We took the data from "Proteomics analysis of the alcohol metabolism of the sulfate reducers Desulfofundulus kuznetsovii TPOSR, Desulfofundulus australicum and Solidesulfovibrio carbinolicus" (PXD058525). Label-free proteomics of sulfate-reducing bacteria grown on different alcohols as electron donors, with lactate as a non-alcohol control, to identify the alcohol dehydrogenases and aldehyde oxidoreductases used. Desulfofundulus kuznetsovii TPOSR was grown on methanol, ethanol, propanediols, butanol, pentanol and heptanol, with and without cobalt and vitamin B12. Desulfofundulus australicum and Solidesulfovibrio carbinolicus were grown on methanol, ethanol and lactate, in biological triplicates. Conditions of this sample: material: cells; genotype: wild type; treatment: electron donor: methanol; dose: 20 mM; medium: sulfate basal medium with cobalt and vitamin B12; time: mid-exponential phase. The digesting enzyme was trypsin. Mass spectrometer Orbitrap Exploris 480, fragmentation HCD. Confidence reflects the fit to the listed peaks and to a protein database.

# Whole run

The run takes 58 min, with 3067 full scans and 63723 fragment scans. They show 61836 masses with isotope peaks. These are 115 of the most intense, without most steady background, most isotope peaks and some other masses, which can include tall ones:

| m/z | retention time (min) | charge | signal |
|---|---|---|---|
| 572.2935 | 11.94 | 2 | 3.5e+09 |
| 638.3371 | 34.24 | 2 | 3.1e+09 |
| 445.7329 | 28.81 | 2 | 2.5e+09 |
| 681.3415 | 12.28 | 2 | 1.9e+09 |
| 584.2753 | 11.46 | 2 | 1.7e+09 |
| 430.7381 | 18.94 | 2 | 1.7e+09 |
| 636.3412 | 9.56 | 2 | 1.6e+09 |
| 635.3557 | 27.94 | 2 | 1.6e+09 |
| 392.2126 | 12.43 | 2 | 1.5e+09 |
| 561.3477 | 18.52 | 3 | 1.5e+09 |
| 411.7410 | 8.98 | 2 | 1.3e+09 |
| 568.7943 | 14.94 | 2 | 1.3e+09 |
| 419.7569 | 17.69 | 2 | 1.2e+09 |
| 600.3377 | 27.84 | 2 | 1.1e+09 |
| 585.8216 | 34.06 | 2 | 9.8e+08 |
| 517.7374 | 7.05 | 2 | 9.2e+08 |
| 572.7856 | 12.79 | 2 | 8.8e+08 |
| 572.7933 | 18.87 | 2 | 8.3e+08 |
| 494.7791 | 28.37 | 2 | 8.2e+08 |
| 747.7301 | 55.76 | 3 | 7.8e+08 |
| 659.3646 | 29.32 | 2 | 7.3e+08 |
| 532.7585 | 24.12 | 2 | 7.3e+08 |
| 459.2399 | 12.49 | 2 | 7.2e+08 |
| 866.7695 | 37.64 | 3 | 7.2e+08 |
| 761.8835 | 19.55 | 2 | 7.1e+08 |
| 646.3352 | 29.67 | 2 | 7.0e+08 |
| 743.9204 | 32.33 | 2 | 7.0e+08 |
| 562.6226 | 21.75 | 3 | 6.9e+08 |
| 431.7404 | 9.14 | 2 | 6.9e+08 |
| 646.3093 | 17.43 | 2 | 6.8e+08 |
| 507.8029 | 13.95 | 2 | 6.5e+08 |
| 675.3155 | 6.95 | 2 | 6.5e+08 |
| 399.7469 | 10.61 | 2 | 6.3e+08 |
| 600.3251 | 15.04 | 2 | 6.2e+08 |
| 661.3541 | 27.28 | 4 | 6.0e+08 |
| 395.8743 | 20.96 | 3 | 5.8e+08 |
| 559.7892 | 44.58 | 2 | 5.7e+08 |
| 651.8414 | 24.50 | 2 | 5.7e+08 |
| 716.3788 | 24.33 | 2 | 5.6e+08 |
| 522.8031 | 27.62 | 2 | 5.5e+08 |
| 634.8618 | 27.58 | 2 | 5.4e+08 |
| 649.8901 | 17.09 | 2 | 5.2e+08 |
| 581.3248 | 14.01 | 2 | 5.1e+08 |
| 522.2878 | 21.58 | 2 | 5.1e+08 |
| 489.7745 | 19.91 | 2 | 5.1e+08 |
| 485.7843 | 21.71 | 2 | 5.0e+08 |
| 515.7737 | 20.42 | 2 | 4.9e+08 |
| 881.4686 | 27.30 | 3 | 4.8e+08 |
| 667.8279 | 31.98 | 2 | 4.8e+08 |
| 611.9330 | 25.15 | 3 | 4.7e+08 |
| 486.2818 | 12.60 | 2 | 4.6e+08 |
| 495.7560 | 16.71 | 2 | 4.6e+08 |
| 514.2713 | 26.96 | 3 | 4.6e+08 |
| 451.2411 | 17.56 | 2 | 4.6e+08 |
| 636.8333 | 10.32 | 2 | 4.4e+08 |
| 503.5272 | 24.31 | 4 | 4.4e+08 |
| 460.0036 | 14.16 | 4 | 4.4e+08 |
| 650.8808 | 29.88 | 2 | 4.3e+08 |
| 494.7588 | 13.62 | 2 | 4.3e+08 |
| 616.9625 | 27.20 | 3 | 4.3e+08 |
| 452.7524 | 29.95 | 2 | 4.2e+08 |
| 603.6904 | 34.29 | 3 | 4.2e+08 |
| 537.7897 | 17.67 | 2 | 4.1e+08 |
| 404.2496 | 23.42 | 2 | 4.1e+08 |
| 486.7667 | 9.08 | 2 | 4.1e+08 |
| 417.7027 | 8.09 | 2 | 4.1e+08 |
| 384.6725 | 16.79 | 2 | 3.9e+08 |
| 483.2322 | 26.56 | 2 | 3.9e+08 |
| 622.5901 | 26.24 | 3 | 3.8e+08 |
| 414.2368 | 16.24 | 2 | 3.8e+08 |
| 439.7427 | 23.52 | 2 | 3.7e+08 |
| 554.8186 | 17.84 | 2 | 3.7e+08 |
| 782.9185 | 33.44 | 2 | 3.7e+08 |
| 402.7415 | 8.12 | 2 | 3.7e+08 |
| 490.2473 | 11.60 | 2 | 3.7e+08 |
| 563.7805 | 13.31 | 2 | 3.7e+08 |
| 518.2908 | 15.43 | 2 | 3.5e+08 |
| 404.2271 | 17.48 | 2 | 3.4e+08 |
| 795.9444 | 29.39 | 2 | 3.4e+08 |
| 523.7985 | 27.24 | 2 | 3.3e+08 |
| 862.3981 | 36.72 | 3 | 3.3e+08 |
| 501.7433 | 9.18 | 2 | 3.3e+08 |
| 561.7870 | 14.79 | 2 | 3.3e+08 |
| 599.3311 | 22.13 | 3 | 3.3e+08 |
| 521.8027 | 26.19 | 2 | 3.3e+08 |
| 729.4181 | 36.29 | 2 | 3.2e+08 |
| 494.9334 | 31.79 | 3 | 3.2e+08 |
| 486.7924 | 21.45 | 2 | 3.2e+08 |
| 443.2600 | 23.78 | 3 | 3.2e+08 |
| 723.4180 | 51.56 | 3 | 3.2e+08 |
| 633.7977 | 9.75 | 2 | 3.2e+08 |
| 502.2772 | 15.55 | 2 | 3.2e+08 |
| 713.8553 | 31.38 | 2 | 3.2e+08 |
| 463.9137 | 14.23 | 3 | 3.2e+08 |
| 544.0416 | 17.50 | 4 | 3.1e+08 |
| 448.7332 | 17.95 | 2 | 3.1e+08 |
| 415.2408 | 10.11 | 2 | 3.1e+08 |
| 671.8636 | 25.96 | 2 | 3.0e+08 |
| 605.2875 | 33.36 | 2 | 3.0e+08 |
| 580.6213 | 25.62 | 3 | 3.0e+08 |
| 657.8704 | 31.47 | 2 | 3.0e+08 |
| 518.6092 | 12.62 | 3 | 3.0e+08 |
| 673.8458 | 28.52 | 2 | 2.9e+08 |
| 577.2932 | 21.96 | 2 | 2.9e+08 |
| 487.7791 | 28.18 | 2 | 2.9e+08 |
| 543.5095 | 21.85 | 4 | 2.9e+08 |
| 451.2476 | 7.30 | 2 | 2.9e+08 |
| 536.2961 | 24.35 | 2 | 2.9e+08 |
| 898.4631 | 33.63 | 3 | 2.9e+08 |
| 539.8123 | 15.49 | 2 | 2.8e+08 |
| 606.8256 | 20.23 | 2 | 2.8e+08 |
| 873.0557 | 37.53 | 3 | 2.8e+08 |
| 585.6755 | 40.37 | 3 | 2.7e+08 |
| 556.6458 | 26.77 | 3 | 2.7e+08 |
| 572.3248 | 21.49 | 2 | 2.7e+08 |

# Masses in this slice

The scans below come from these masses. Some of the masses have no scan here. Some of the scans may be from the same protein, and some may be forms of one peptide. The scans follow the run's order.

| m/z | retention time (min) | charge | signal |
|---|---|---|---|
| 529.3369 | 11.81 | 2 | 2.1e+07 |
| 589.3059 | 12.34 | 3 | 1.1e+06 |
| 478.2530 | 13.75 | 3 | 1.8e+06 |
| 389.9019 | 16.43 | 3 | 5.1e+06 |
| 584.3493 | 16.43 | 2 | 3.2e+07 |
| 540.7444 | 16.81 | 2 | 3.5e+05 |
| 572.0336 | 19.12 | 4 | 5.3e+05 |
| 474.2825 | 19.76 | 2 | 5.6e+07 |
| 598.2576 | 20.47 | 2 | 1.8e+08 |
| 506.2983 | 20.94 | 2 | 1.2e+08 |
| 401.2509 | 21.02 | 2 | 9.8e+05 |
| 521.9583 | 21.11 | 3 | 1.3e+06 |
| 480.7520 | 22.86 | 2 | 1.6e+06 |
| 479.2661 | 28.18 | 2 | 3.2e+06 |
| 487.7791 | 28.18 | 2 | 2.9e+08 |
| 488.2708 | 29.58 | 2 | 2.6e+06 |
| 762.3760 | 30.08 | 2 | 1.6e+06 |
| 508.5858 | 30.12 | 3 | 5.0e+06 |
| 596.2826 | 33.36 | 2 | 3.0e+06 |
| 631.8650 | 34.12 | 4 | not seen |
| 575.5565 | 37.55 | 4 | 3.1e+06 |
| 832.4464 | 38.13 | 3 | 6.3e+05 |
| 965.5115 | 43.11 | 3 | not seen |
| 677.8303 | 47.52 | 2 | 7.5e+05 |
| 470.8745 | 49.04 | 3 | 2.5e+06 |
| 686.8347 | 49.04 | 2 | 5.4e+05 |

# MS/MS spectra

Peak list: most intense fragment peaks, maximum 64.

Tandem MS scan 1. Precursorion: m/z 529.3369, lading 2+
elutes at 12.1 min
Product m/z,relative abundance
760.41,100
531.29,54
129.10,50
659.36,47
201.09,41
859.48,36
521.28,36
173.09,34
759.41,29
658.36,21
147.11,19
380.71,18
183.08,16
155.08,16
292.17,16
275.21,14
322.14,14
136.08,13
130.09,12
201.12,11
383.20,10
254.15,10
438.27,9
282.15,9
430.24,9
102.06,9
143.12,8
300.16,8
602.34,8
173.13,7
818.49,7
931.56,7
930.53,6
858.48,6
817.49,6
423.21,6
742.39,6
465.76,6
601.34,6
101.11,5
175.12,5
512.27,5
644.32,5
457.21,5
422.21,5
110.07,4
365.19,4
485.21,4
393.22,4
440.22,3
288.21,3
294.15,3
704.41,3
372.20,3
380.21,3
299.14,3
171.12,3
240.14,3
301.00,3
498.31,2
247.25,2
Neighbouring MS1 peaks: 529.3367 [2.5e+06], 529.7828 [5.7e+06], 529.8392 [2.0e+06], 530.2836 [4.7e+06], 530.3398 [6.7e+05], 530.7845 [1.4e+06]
Top candidate: unidentified
Seems to contain ions of: EAVTGYYKK, 2+, precursor 529.78. Ions: 147.11 y1, 201.09 b2, 275.21 y2, 300.16 b3, 438.27 y3, 601.34 y4, 658.36 y5, 759.41 y6

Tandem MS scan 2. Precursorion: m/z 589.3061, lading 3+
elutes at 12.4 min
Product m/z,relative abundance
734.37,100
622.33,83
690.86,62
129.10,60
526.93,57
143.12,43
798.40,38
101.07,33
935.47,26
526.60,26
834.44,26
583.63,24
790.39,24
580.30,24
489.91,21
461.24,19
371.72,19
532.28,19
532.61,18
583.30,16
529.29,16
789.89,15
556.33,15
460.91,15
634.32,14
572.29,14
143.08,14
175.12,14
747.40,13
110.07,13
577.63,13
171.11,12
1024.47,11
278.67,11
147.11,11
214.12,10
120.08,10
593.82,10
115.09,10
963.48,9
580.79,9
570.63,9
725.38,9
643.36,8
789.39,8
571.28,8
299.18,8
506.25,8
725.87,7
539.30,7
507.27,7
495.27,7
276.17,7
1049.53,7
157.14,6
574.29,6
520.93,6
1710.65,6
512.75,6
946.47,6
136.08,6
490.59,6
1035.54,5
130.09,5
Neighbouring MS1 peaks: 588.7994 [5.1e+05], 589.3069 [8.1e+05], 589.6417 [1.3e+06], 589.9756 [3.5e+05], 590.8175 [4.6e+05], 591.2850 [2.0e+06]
Top candidate: GLQSHGESVEVSPAGRR
Probability correct: 0.99
Ions assigned: 101.07 Imm-Q, 110.07 Imm-H, 143.12 a2, 171.11 b2, 175.12 y1, 278.67 y5(2+), 299.18 b3, 371.72 y7(2+), 489.91 y14(3+), 512.75 b10(2+), 529.29 y10(2+), 532.61 y15(3+), 539.30 y5-17, 556.33 y5, 583.30 p-18(3+), 583.63 p-17(3+), 593.82 y11(2+), 622.33 y12(2+), 643.36 y6, 690.86 y13(2+), 725.38 y14-18(2+), 725.87 y14-17(2+), 734.37 y14(2+), 789.39 y15-18(2+), 789.89 y15-17(2+), 790.39 y15-17(2+) M+1, 798.40 y15(2+), 1024.47 b10

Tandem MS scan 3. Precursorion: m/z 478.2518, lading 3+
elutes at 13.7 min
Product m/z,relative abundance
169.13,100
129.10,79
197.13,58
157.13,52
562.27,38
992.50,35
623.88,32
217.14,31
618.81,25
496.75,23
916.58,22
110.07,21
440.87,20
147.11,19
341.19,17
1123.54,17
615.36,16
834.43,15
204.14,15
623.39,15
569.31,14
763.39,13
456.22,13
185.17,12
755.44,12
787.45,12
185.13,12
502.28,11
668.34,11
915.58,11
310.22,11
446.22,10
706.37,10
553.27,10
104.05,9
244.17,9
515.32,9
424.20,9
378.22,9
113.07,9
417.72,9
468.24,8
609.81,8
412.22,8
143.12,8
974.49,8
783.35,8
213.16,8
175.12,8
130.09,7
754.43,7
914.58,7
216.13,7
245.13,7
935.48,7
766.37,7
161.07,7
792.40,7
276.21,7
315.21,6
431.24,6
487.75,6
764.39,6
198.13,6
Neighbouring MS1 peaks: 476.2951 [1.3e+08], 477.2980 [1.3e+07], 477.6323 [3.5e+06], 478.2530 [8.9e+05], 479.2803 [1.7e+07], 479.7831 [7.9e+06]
Top candidate: PVIMGTAGHIDHGK
Probability correct: 0.99
Ions assigned: 104.05 Imm-M, 110.07 Imm-H, 129.10 y1-18, 130.09 y1-17, 147.11 y1, 169.13 a2, 185.17 int. VI-28, 197.13 b2, 204.14 y2, 213.16 int. VI, 217.14 int. IM-28, 245.13 int. IM, 310.22 b3, 341.19 y3, 417.72 y8(2+), 456.22 y4, 468.24 y9(2+), 487.75 y10-18(2+), 496.75 y10(2+), 553.27 y11-18(2+), 562.27 y11(2+), 569.31 y5, 609.81 y12-18(2+), 618.81 y12(2+), 668.34 y13(2+), 706.37 y6, 763.39 y7, 834.43 y8, 935.48 y9, 974.49 y10-18, 992.50 y10, 1123.54 y11

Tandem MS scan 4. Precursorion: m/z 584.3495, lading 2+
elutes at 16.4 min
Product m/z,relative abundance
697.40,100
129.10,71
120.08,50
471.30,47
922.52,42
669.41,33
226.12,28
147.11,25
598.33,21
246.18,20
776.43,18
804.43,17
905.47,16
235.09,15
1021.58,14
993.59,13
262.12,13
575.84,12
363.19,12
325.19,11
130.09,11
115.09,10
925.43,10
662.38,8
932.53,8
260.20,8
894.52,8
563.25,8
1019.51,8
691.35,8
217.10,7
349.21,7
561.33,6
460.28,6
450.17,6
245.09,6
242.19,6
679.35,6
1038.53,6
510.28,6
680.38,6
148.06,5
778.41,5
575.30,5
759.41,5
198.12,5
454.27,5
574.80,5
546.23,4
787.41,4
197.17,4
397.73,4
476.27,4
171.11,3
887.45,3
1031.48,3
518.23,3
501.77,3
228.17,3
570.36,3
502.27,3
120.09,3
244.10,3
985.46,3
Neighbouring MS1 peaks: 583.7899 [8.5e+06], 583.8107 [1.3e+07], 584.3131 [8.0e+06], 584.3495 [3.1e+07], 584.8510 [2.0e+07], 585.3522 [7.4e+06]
Top candidate: REGLAAVPQVK
Probability correct: 0.90
Ions assigned: 129.10 y1-18, 130.09 y1-17, 147.11 y1, 171.11 int. GL, 198.12 int. PQ-28, 226.12 int. PQ, 228.17 y2-18, 246.18 y2, 325.19 int. VPQ, 349.21 b7(2+), 397.73 b8(2+), 454.27 y4-17, 471.30 y4, 575.84 p-17(2+), 598.33 b6, 669.41 a7, 680.38 b7-17, 697.40 b7, 894.52 a9, 922.52 b9, 993.59 a10, 1021.58 b10
Further peaks fit a co-eluting peptide: KLGDNYLKSE, 2+, precursor 583.81. Ions: 148.06 y1, 235.09 y2, 242.19 b2, 363.19 y3, 476.27 y4, 691.35 b6, 804.43 b7, 925.43 y8

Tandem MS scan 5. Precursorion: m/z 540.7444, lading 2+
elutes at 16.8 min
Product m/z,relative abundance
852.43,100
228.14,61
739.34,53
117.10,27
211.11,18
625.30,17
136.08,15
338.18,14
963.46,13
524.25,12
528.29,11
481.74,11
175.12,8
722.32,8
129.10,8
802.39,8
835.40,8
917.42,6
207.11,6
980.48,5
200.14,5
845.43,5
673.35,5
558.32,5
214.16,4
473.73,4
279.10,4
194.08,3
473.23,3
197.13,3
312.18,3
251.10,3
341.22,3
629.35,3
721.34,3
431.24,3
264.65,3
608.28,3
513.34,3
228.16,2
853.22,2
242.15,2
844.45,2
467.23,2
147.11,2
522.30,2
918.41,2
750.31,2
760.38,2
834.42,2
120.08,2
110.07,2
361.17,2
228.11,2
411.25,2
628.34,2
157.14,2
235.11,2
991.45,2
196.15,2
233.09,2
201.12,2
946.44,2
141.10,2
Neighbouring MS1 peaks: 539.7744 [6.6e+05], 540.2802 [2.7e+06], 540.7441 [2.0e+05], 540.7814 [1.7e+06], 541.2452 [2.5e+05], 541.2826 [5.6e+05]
Top candidate: YDEDFVHR
Probability correct: 0.90
Ions assigned: 110.07 Imm-H, 120.08 Imm-F, 136.08 Imm-Y, 175.12 y1, 251.10 a2, 279.10 b2, 312.18 y2, 411.25 y3, 558.32 y4, 673.35 y5, 802.39 y6, 917.42 y7

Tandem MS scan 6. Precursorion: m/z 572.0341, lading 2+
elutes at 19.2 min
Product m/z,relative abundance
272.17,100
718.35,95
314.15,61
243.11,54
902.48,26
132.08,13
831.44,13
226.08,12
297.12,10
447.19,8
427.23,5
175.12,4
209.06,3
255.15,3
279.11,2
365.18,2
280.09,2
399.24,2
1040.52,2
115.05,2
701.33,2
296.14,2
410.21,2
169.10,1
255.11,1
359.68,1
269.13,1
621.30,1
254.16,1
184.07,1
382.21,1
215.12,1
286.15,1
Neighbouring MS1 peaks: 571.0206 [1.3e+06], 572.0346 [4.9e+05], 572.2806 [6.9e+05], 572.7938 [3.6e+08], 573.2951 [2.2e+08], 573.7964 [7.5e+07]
Top candidate: no peptide assigned
Seems to contain ions of: NQAIPAYDPR, 2+, precursor 572.79. Ions: 175.12 y1, 243.11 b2, 272.17 y2, 314.15 b3, 427.23 b4, 621.30 y5, 718.35 y6, 831.44 y7, 902.48 y8

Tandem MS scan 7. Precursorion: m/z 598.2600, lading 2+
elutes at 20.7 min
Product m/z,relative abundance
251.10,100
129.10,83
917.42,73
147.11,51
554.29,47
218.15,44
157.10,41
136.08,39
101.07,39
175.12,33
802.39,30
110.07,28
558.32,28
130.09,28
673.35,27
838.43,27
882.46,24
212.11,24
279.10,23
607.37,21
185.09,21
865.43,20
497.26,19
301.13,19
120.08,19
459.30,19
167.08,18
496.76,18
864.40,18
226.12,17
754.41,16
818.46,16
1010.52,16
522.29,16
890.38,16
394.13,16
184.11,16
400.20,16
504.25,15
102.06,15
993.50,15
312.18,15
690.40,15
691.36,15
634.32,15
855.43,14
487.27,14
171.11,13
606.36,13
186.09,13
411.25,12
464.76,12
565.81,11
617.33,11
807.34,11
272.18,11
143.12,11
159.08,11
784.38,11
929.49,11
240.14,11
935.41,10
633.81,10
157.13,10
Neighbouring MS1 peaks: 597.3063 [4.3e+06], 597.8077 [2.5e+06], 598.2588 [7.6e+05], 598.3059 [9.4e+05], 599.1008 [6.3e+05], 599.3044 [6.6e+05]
Relative to scan 5, this peptide measures about 115.03 Da heavier. The peaks in common include that scan's y1, y2, y3, y4, y5, y6 and y7. Shifted by that mass: scan 5's b2 to 394.13 (b3 here).
Top candidate: DYDEDFVHR
Probability correct: 0.99
Ions assigned: 102.06 Imm-E, 110.07 Imm-H, 120.08 Imm-F, 136.08 Imm-Y, 175.12 y1, 251.10 a2, 279.10 b2, 312.18 y2, 394.13 b3, 411.25 y3, 558.32 y4, 673.35 y5, 784.38 y6-18, 802.39 y6, 917.42 y7

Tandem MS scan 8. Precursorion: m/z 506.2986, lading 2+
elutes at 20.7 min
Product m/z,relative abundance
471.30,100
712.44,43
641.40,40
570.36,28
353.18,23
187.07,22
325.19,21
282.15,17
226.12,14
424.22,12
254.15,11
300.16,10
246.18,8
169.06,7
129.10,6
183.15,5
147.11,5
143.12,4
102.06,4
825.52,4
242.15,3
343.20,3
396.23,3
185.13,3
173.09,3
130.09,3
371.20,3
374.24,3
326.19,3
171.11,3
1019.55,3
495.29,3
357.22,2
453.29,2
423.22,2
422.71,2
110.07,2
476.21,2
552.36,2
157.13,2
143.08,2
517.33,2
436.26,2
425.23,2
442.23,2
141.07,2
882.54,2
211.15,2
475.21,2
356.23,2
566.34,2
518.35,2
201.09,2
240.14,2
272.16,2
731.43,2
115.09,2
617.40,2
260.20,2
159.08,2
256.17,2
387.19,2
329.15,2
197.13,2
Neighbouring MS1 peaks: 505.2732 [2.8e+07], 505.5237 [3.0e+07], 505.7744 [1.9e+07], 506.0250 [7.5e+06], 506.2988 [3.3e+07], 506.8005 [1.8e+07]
Relative to scan 4, the neutral mass is about 156.10 Da lighter. Shared peaks include scan 4's y1, y2 and y4. Moved by the same mass: scan 4's b6 to 442.23 (b5 here).
Top candidate: EGLAAVPQVK
Probability correct: 0.99
Ions assigned: 102.06 a1, 115.09 int. AA-28, 129.10 y1-18, 130.09 y1-17, 143.08 int. AA, 143.12 int. GL-28, 147.11 y1, 157.13 int. LA-28, 159.08 a2, 169.06 b2-18, 171.11 int. GL, 185.13 int. LA, 187.07 b2, 197.13 int. VP, 226.12 int. PQ, 242.15 int. GLA, 246.18 y2, 256.17 int. LAA, 272.16 a3, 282.15 b3-18, 300.16 b3, 325.19 int. VPQ, 343.20 a4, 353.18 b4-18, 356.23 y3-18, 357.22 y3-17, 371.20 b4, 374.24 y3, 396.23 int. AVPQ, 424.22 b5-18, 442.23 b5, 453.29 y4-18, 471.30 y4, 570.36 y5, 641.40 y6, 712.44 y7, 825.52 y8, 882.54 y9

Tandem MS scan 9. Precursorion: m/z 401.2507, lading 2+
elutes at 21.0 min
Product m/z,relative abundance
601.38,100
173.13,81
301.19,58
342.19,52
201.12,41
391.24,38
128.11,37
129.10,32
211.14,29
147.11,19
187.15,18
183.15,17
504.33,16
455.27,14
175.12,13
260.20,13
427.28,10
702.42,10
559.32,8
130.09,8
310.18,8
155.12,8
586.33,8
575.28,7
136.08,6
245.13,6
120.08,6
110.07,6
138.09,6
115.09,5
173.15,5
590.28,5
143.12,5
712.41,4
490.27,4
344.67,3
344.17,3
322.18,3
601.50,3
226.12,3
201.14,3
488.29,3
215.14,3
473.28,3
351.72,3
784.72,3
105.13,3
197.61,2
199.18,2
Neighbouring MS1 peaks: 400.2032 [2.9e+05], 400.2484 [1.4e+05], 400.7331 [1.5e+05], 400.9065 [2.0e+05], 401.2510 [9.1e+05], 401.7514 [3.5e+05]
Top candidate: VTPIMIK
Probability correct: 0.99
Ions assigned: 129.10 y1-18, 130.09 y1-17, 147.11 y1, 173.13 a2, 183.15 int. PI-28, 201.12 b2, 211.14 int. PI, 245.13 int. IM, 260.20 y2, 301.19 y5(2+), 342.19 int. PIM, 351.72 y6(2+), 391.24 y3, 455.27 int. PIMI, 504.33 y4, 601.38 y5, 702.42 y6

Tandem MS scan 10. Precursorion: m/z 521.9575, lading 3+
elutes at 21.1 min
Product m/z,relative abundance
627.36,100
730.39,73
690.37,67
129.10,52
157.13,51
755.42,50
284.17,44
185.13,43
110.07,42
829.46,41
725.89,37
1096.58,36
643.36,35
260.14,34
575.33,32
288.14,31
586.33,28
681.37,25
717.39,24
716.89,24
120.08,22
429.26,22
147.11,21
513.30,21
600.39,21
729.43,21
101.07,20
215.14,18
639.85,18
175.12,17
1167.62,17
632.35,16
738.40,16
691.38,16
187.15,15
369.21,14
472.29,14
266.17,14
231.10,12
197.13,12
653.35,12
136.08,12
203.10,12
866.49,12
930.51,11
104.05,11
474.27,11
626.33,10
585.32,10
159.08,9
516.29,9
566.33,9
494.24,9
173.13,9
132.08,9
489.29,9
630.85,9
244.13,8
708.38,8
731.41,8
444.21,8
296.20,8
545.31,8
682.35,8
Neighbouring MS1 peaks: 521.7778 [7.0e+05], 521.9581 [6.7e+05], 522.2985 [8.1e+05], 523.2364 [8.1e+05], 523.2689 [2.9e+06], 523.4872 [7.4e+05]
Top candidate: LATEGDVIRLPDHK
Probability correct: 0.99
Ions assigned: 110.07 Imm-H, 129.10 y1-18, 147.11 y1, 157.13 a2, 185.13 b2, 284.17 y2, 575.33 y10(2+), 639.85 y11(2+), 681.37 y12-18(2+), 690.37 y12(2+), 716.89 y13-18(2+), 717.39 y13-18(2+) M+1, 725.89 y13(2+)
Further peaks fit a co-eluting peptide: LTVSGPLGGSR, 2+, precursor 522.30. Ions: 175.12 y1, 215.14 b2, 586.33 y6, 643.36 y7, 730.39 y8, 829.46 y9, 930.51 y10

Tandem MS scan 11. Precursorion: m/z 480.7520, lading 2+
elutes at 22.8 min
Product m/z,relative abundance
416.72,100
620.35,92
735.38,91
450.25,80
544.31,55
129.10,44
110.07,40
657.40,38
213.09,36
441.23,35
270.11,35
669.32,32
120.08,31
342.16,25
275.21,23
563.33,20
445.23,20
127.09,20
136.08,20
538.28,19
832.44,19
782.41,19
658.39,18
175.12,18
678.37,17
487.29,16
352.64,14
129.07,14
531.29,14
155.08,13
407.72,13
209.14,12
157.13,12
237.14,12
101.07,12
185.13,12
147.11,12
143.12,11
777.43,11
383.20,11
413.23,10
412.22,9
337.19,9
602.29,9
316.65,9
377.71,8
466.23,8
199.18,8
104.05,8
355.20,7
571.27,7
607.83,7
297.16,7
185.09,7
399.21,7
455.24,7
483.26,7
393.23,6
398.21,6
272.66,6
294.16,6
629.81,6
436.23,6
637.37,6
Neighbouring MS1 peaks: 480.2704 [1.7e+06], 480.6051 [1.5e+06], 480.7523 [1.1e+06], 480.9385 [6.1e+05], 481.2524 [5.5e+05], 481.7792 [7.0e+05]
Top candidate: AGPDGLGFAR
Probability correct: 0.99
Ions assigned: 101.07 a2, 120.08 Imm-F, 129.07 b2, 175.12 y1, 270.11 int. GPD, 383.20 int. PDGL, 393.23 y3, 407.72 y8-18(2+), 416.72 y8(2+), 436.23 y9-18(2+), 445.23 y9(2+), 450.25 y4, 563.33 y5, 620.35 y6, 735.38 y7, 832.44 y8
Further peaks fit a co-eluting peptide: FGHVPMILGPDKK, 3+, precursor 480.27. Ions: 147.11 y1, 275.21 y2, 342.16 b3, 441.23 b4, 487.29 y4, 538.28 b5, 544.31 y5, 657.40 y6, 669.32 b6, 782.41 b7

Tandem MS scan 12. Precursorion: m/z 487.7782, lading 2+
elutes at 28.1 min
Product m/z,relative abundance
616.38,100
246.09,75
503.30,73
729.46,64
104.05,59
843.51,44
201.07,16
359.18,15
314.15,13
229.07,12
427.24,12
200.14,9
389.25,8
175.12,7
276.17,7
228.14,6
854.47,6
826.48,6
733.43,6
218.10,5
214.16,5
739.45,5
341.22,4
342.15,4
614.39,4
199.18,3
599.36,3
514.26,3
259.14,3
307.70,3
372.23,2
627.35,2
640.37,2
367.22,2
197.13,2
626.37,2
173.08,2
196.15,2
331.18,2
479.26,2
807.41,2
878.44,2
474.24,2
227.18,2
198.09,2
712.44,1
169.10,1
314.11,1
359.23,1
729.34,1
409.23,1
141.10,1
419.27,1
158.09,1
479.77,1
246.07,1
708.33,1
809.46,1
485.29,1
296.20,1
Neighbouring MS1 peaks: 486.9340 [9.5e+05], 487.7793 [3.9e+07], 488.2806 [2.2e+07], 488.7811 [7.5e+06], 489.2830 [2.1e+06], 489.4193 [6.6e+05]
Top candidate: MNIINLTR
Probability correct: 0.99
Ions assigned: 104.05 Imm-M, 158.09 y1-17, 175.12 y1, 199.18 int. II-28, 200.14 int. NI-28, 218.10 a2, 227.18 int. II, 228.14 int. NI, 229.07 b2-17, 246.09 b2, 259.14 y2-17, 276.17 y2, 331.18 a3, 341.22 int. NII, 342.15 b3-17, 359.18 b3, 372.23 y3-17, 389.25 y3, 479.26 p-17(2+), 485.29 y4-18, 503.30 y4, 599.36 y5-17, 616.38 y5, 712.44 y6-17, 729.46 y6, 826.48 y7-17, 843.51 y7

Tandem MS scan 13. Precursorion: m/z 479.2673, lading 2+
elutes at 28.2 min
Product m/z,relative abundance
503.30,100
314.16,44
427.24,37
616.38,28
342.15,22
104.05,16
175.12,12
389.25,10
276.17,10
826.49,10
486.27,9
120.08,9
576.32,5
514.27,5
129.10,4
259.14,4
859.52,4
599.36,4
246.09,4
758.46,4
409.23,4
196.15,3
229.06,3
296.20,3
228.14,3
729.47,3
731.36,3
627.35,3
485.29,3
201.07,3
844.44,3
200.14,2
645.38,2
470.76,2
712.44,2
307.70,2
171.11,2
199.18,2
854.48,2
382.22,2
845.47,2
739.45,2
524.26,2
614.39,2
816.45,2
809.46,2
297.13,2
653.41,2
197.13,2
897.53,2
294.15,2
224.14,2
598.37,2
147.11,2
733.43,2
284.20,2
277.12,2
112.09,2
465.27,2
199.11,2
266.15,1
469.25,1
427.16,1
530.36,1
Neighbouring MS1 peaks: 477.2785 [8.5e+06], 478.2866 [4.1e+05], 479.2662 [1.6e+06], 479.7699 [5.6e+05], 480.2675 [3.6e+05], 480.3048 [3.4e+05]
Against scan 12, the neutral mass is about 17.02 Da lighter. Recurring here: that scan's y1, y2, y3, y4, y5 and y6. Moved by the same mass: that scan's b2 to 229.06, b3 to 342.15, y7 to 826.49.
Top candidate: MN(-nh3)IINLTR
Probability correct: 0.70
Ions assigned: 104.05 Imm-M, 112.09 Imm-R-17, 175.12 y1, 200.14 int. IN-28, 201.07 a2, 228.14 int. IN, 229.06 b2, 259.14 y2-17, 276.17 y2, 314.16 a3, 342.15 b3, 389.25 y3, 470.76 p-17(2+), 485.29 y4-18, 486.27 y4-17, 503.30 y4, 598.37 y5-18, 616.38 y5, 712.44 y6-17, 729.47 y6, 809.46 y7-17, 826.49 y7

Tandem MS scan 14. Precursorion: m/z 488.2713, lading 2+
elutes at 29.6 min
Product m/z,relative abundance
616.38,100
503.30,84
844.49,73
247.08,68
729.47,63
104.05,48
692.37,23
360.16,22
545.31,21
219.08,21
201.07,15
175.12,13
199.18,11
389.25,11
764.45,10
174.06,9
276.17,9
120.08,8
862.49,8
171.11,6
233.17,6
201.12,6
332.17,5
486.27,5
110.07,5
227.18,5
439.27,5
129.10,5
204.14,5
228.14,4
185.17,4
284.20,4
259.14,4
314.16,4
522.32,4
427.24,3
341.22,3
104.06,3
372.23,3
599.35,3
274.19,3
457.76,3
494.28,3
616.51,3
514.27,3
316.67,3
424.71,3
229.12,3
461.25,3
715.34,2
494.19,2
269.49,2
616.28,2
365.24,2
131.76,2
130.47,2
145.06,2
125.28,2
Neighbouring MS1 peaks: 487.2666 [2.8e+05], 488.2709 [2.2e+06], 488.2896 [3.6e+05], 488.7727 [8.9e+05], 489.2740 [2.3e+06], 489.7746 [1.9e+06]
Against scan 12, the neutral mass is about 0.99 Da heavier. The peaks in common include that scan's y1, y2, y3, y4, y5 and y6. Moved by the same mass: scan 12's b2 to 247.08, b3 to 360.16, y7 to 844.49.
Top candidate: MN(deam)IINLTR
Probability correct: 0.99
Ions assigned: 104.05 Imm-M, 175.12 y1, 199.18 int. II-28, 201.12 int. N(deam)I-28, 219.08 a2, 227.18 int. II, 228.14 int. IN, 229.12 int. N(deam)I, 247.08 b2, 259.14 y2-17, 276.17 y2, 332.17 a3, 341.22 int. IIN, 360.16 b3, 365.24 y6(2+), 372.23 y3-17, 389.25 y3, 486.27 y4-17, 503.30 y4, 599.35 y5-17, 616.38 y5, 729.47 y6, 844.49 y7

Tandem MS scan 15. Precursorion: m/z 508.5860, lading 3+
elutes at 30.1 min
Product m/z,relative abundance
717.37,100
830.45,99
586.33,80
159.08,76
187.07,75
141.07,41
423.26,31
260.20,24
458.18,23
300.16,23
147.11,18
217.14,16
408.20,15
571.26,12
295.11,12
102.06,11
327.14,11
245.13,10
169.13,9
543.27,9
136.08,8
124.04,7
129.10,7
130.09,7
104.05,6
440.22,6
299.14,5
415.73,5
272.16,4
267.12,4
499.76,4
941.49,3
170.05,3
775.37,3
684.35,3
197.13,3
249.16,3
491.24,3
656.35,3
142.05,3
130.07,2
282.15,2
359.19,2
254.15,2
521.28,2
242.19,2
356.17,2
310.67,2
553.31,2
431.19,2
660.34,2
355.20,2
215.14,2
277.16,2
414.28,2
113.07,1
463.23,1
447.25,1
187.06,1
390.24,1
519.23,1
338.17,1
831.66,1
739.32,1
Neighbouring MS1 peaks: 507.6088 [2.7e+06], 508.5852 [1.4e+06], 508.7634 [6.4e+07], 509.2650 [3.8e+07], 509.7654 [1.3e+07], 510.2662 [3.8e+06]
Top candidate: TGRFWTDMDLGPK
Probability correct: 0.90
Ions assigned: 104.05 Imm-M, 129.10 y1-18, 130.09 y1-17, 141.07 b2-18, 147.11 y1, 159.08 b2, 414.28 y4, 660.34 y6, 775.37 y7
Further peaks fit a co-eluting peptide: GELMYYLK, 2+, precursor 508.76. Ions: 187.07 b2, 260.20 y2, 300.16 b3, 423.26 y3, 586.33 y4, 717.37 y5, 830.45 y6

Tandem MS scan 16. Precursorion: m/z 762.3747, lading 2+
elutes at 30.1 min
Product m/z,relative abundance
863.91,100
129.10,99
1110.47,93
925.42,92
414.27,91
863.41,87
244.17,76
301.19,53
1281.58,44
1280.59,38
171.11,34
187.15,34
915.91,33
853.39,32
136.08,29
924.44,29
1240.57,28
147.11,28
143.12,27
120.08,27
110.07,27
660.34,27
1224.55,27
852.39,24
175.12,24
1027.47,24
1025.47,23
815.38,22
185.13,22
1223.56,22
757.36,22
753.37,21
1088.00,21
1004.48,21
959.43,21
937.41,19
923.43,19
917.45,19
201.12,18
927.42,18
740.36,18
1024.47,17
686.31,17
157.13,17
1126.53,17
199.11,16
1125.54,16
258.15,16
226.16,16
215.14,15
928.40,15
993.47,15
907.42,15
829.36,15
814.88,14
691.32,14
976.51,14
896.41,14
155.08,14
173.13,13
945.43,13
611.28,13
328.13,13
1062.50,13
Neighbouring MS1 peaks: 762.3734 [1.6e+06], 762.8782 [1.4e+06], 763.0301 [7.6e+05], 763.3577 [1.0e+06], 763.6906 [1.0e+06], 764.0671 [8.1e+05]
The same neutral mass as scan 15, at another charge and at about the same time. The peaks in common include that scan's y1, y4 and y6.
Top candidate: TGRFWTDMDLGPK
Probability correct: 0.99
Ions assigned: 120.08 Imm-F, 129.10 y1-18, 147.11 y1, 226.16 y2-18, 244.17 y2, 301.19 y3, 414.27 y4, 660.34 y6, 753.37 p-18(2+), 757.36 y7-18, 1062.50 y9, 1110.47 b9, 1223.56 b10, 1280.59 b11

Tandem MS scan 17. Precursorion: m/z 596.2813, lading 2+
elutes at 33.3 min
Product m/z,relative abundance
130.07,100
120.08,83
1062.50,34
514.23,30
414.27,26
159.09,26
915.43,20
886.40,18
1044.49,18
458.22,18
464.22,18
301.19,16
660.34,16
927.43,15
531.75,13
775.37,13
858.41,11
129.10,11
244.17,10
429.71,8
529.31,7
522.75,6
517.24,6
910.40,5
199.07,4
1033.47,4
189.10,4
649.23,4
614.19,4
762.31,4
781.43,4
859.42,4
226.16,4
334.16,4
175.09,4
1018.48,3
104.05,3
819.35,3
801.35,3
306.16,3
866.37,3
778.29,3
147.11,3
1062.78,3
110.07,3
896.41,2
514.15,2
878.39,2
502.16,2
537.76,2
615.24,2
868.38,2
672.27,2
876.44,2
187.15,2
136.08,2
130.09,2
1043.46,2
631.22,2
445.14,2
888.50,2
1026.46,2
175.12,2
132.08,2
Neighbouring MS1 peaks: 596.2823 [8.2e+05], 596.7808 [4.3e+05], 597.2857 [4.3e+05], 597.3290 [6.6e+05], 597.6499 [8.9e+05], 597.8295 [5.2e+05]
Compared with scan 16, the neutral mass is about 332.19 Da lighter. Recurring here: that scan's y1, y2, y3, y4 and y6. Moved by the same mass: that scan's b9 to 778.29 (b6 here).
Top candidate: FWT(-h2o)DMDLGPK
Probability correct: 0.90
Ions assigned: 104.05 Imm-M, 120.08 Imm-F, 129.10 y1-18, 130.09 y1-17, 147.11 y1, 159.09 Imm-W, 199.07 int. T(-h2o)D, 226.16 y2-18, 244.17 y2, 301.19 y3, 306.16 a2, 334.16 b2, 414.27 y4, 429.71 y8(2+), 445.14 int. T(-h2o)DMD, 514.23 y9-17(2+), 522.75 y9(2+), 660.34 y6, 775.37 y7, 778.29 b6, 858.41 y8, 1044.49 y9

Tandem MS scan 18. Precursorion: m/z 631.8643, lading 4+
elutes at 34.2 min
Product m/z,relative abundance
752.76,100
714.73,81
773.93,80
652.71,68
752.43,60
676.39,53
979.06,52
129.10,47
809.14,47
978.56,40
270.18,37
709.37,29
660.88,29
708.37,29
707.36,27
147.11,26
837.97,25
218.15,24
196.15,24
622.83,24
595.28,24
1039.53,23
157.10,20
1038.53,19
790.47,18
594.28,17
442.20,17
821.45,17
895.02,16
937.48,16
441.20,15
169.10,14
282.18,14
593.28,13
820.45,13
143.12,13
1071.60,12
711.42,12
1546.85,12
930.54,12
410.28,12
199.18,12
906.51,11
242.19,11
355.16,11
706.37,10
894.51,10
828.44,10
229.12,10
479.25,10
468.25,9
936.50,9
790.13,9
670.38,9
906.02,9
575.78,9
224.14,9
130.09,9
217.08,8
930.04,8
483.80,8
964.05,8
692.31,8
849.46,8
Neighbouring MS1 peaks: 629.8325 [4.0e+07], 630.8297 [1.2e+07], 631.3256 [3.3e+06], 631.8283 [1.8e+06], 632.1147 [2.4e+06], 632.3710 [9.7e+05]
Top candidate: VGLLDAPALKPEPAADRVPPWLAK
Probability correct: 0.99
Ions assigned: 129.10 a2, 130.09 y1-17, 147.11 y1, 157.10 b2, 169.10 int. AP, 218.15 y2, 229.12 int. LD, 242.19 a3, 270.18 b3, 282.18 int. PAL, 355.16 int. DAPA, 410.28 int. PALK, 483.80 y8(2+), 652.71 y18(3+), 660.88 y12(2+), 676.39 y19(3+), 711.42 y6, 714.73 y20(3+), 752.43 y21(3+), 752.76 y21(3+) M+1, 773.93 y14(2+), 790.13 y22(3+), 790.47 y22(3+) M+1, 837.97 y15(2+), 849.46 b17-17(2+), 894.51 y16(2+), 895.02 y16(2+) M+1, 930.04 y17(2+), 930.54 y17(2+) M+1, 978.56 y18(2+), 979.06 y18(2+) M+1, 1071.60 y20(2+), 1546.85 y14

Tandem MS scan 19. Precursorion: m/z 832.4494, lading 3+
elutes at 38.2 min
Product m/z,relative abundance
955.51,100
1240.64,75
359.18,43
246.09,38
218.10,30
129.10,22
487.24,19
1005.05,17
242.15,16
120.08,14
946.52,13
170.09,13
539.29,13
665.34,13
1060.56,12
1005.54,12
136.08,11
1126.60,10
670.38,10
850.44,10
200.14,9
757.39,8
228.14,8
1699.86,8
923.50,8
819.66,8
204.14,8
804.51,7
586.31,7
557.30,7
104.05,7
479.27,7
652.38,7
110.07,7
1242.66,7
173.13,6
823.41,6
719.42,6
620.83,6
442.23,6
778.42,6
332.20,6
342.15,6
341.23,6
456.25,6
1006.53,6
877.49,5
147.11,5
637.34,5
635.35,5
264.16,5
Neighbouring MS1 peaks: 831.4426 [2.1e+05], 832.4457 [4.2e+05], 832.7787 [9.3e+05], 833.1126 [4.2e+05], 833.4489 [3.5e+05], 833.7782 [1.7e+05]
Top candidate: NMIQVPLSGTTIPHEVIGEFGAGK
Probability correct: 0.90
Ions assigned: 104.05 Imm-M, 110.07 Imm-H, 120.08 Imm-F, 129.10 y1-18, 147.11 y1, 200.14 int. QV-28, 204.14 y2, 218.10 a2, 228.14 int. QV, 242.15 int. IQ, 246.09 b2, 332.20 y4, 342.15 b3-17, 359.18 b3, 479.27 y5, 487.24 b4, 557.30 int. PLSGTT, 586.31 b5, 620.83 y12(2+), 665.34 y7, 778.42 y8, 850.44 y17(2+), 877.49 y9, 946.52 y19-18(2+), 955.51 y19(2+), 1005.05 y20(2+), 1006.53 y10, 1060.56 y21-17(2+), 1240.64 y12, 1699.86 y17

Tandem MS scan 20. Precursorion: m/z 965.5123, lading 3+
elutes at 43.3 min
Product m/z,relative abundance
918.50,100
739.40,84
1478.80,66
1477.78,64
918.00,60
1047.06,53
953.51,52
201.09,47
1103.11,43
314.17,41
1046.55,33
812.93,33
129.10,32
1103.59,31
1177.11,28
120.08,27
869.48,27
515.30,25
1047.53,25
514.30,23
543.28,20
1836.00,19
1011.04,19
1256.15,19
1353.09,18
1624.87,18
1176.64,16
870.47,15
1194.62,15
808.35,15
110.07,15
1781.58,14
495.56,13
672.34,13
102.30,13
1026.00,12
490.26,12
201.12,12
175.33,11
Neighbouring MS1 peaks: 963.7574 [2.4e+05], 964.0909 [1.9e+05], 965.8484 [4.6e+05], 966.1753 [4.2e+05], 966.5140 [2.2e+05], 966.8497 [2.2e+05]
Top candidate: AELAGTFLADAPIFPVSSHTGQGLPELR
Probability correct: 0.90
Ions assigned: 110.07 Imm-H, 120.08 Imm-F, 201.09 b2, 314.17 b3, 514.30 y4, 543.28 b6, 672.34 b7-18, 739.40 y14(2+), 812.93 y15(2+), 869.48 y8, 918.00 y17(2+), 918.50 y17(2+) M+1, 953.51 y18(2+), 1011.04 y19(2+), 1046.55 y20(2+), 1103.11 y21(2+), 1176.64 y22(2+), 1194.62 y11, 1477.78 y14, 1478.80 y14 M+1, 1624.87 y15

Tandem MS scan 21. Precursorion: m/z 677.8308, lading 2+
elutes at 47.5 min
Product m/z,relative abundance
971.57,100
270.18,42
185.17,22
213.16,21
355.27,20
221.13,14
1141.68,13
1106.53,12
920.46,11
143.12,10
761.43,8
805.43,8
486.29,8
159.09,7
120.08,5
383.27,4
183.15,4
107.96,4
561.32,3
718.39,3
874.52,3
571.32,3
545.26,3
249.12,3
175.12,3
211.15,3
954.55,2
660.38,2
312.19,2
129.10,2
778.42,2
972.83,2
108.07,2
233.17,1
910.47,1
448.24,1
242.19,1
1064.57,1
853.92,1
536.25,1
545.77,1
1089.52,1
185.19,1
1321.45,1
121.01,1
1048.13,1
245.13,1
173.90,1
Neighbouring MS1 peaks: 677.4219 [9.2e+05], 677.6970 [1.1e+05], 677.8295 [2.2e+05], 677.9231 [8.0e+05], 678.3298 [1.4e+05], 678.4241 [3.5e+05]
Top candidate: TFWDSFLD(-h2o)SVR
Probability correct: 0.50
Could also be: TFWDSFLDS(-h2o)VR - 0.40
Ions assigned (first sequence): 120.08 Imm-F, 159.09 Imm-W, 175.12 y1, 221.13 a2, 249.12 b2, 545.26 y9-17(2+), 571.32 y5, 718.39 y6, 805.43 y7, 920.46 y8, 1089.52 y9-17, 1106.53 y9

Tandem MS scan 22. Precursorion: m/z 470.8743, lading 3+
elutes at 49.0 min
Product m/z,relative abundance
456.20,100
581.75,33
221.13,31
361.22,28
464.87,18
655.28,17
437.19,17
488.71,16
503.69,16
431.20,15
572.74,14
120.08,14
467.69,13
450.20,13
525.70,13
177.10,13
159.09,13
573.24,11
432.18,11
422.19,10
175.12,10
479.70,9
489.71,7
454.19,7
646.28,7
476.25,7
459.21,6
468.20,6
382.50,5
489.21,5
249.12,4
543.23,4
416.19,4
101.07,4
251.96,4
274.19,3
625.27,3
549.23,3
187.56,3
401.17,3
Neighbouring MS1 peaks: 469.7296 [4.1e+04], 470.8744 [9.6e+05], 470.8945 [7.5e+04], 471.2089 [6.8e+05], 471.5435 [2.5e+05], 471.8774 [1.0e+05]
Top candidate: TFWDSFLDSVR, carrying a calcium ion in place of two protons (+37.947 Da) at an undetermined site
Probability correct: 0.90
Ions assigned: 120.08 Imm-F, 159.09 Imm-W, 175.12 y1, 221.13 a2, 249.12 b2, 274.19 y2, 361.22 y3, 422.19 y7-18(2+), 431.20 y7(2+), 437.19 y10(3+), 464.87 p-18(3+), 479.70 y8-18(2+), 488.71 y8(2+), 572.74 y9-18(2+), 573.24 y9-17(2+), 581.75 y9(2+), 646.28 y10-18(2+), 655.28 y10(2+)

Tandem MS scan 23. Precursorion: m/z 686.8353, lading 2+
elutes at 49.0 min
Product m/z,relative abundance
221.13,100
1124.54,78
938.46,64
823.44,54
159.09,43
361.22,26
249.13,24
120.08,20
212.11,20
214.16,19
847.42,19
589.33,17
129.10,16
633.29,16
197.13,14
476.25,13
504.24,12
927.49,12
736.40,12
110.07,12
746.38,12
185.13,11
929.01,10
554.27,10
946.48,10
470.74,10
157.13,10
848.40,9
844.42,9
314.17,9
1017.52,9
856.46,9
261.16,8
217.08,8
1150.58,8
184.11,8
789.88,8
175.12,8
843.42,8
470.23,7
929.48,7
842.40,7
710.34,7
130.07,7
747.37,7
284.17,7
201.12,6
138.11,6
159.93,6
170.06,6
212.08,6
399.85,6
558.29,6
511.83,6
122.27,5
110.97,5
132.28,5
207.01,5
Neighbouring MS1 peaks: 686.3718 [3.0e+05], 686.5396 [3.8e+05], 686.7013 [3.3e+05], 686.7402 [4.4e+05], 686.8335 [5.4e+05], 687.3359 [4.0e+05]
Compared with scan 22, this peptide measures about 37.95 Da lighter. The peaks in common include scan 22's b2, y1 and y3.
Top candidate: TFWDSFLDSVR
Probability correct: 0.99
Ions assigned: 120.08 Imm-F, 159.09 Imm-W, 175.12 y1, 221.13 a2, 249.13 b2, 361.22 y3, 476.25 y4, 554.27 y9-17(2+), 589.33 y5, 736.40 y6, 823.44 y7, 938.46 y8, 1124.54 y9
Further peaks fit a co-eluting peptide: LAELAATADALAVTLEGDANK, 3+, precursor 686.37. Ions: 185.13 b2, 261.16 y2, 314.17 b3, 504.24 y5, 847.42 y8, 1017.52 y10

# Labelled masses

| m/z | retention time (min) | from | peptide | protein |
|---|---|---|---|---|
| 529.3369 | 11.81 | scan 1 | unknown | - |
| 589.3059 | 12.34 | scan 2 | GLQSHGESVEVSPAGRR | selB |
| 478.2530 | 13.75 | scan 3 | PVIMGTAGHIDHGK | selB |
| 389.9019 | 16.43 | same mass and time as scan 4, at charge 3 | REGLAAVPQVK | Heterodisulfide reductase subunit C (A0A4P6HL63) |
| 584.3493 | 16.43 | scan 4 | REGLAAVPQVK | Heterodisulfide reductase subunit C (A0A4P6HL63) |
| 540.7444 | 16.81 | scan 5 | YDEDFVHR | Heterodisulfide reductase subunit C (A0A4P6HL63) |
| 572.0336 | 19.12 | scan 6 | unknown | - |
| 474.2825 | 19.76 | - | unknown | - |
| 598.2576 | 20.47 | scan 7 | DYDEDFVHR | Heterodisulfide reductase subunit C (A0A4P6HL63) |
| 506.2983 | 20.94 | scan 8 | EGLAAVPQVK | Heterodisulfide reductase subunit C (A0A4P6HL63) |
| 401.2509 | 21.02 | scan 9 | VTPIMIK | Cytochrome b5 (A0A4P6HRH4) |
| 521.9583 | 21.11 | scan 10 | LATEGDVIRLPDHK | selB |
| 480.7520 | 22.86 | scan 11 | AGPDGLGFAR | selB |
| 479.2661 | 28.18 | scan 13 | MN(-nh3)IINLTR (uncertain) | Heterodisulfide reductase subunit C (A0A4P6HL63), if the peptide is right |
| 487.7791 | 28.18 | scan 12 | MNIINLTR | Heterodisulfide reductase subunit C (A0A4P6HL63) |
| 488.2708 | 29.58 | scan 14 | MN(deam)IINLTR | Heterodisulfide reductase subunit C (A0A4P6HL63) |
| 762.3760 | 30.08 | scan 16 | TGRFWTDMDLGPK | Heterodisulfide reductase subunit C (A0A4P6HL63) |
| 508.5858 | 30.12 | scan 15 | TGRFWTDMDLGPK | Heterodisulfide reductase subunit C (A0A4P6HL63) |
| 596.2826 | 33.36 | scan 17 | FWT(-h2o)DMDLGPK | Heterodisulfide reductase subunit C (A0A4P6HL63) |
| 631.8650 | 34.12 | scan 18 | VGLLDAPALKPEPAADRVPPWLAK | Cytochrome b5 (A0A4P6HRH4) |
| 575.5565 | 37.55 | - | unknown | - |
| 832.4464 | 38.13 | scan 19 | NMIQVPLSGTTIPHEVIGEFGAGK | rpsE |
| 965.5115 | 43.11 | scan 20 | AELAGTFLADAPIFPVSSHTGQGLPELR | selB |
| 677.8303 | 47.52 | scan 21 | TFWDSFLD(-h2o)SVR (site uncertain) | Heterodisulfide reductase subunit C (A0A4P6HL63) |
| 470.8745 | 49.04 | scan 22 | TFWDSFLDSVR, carrying a calcium ion in place of two protons (+37.947 Da) at an undetermined site | Heterodisulfide reductase subunit C (A0A4P6HL63) |
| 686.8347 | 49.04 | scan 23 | TFWDSFLDSVR | Heterodisulfide reductase subunit C (A0A4P6HL63) |

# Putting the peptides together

- Scans 2, 3, 10, 11 and 20: 5 peptides of Selenocysteine-specific elongation factor (selB, A0A4P6HKE7, Solidesulfovibrio carbinolicus). These scans cover residues 2-15, 133-160, 224-240, 390-399 and 498-511 of its 639 residues.
- Scans 4, 5, 7, 8, 12, 14, 15, 16, 17, 21, 22 and 23: 8 peptides of Heterodisulfide reductase subunit C (C3Y92_00555, A0A4P6HL63, Solidesulfovibrio carbinolicus). These scans cover residues 1-17, 102-123 and 141-153 of its 186 residues. Scan 13 may belong here too.
- Scans 9 and 18: 2 peptides of Cytochrome b5 (C3Y92_16900, A0A4P6HRH4, Solidesulfovibrio carbinolicus). These scans cover residues 77-100 and 177-183 of its 245 residues.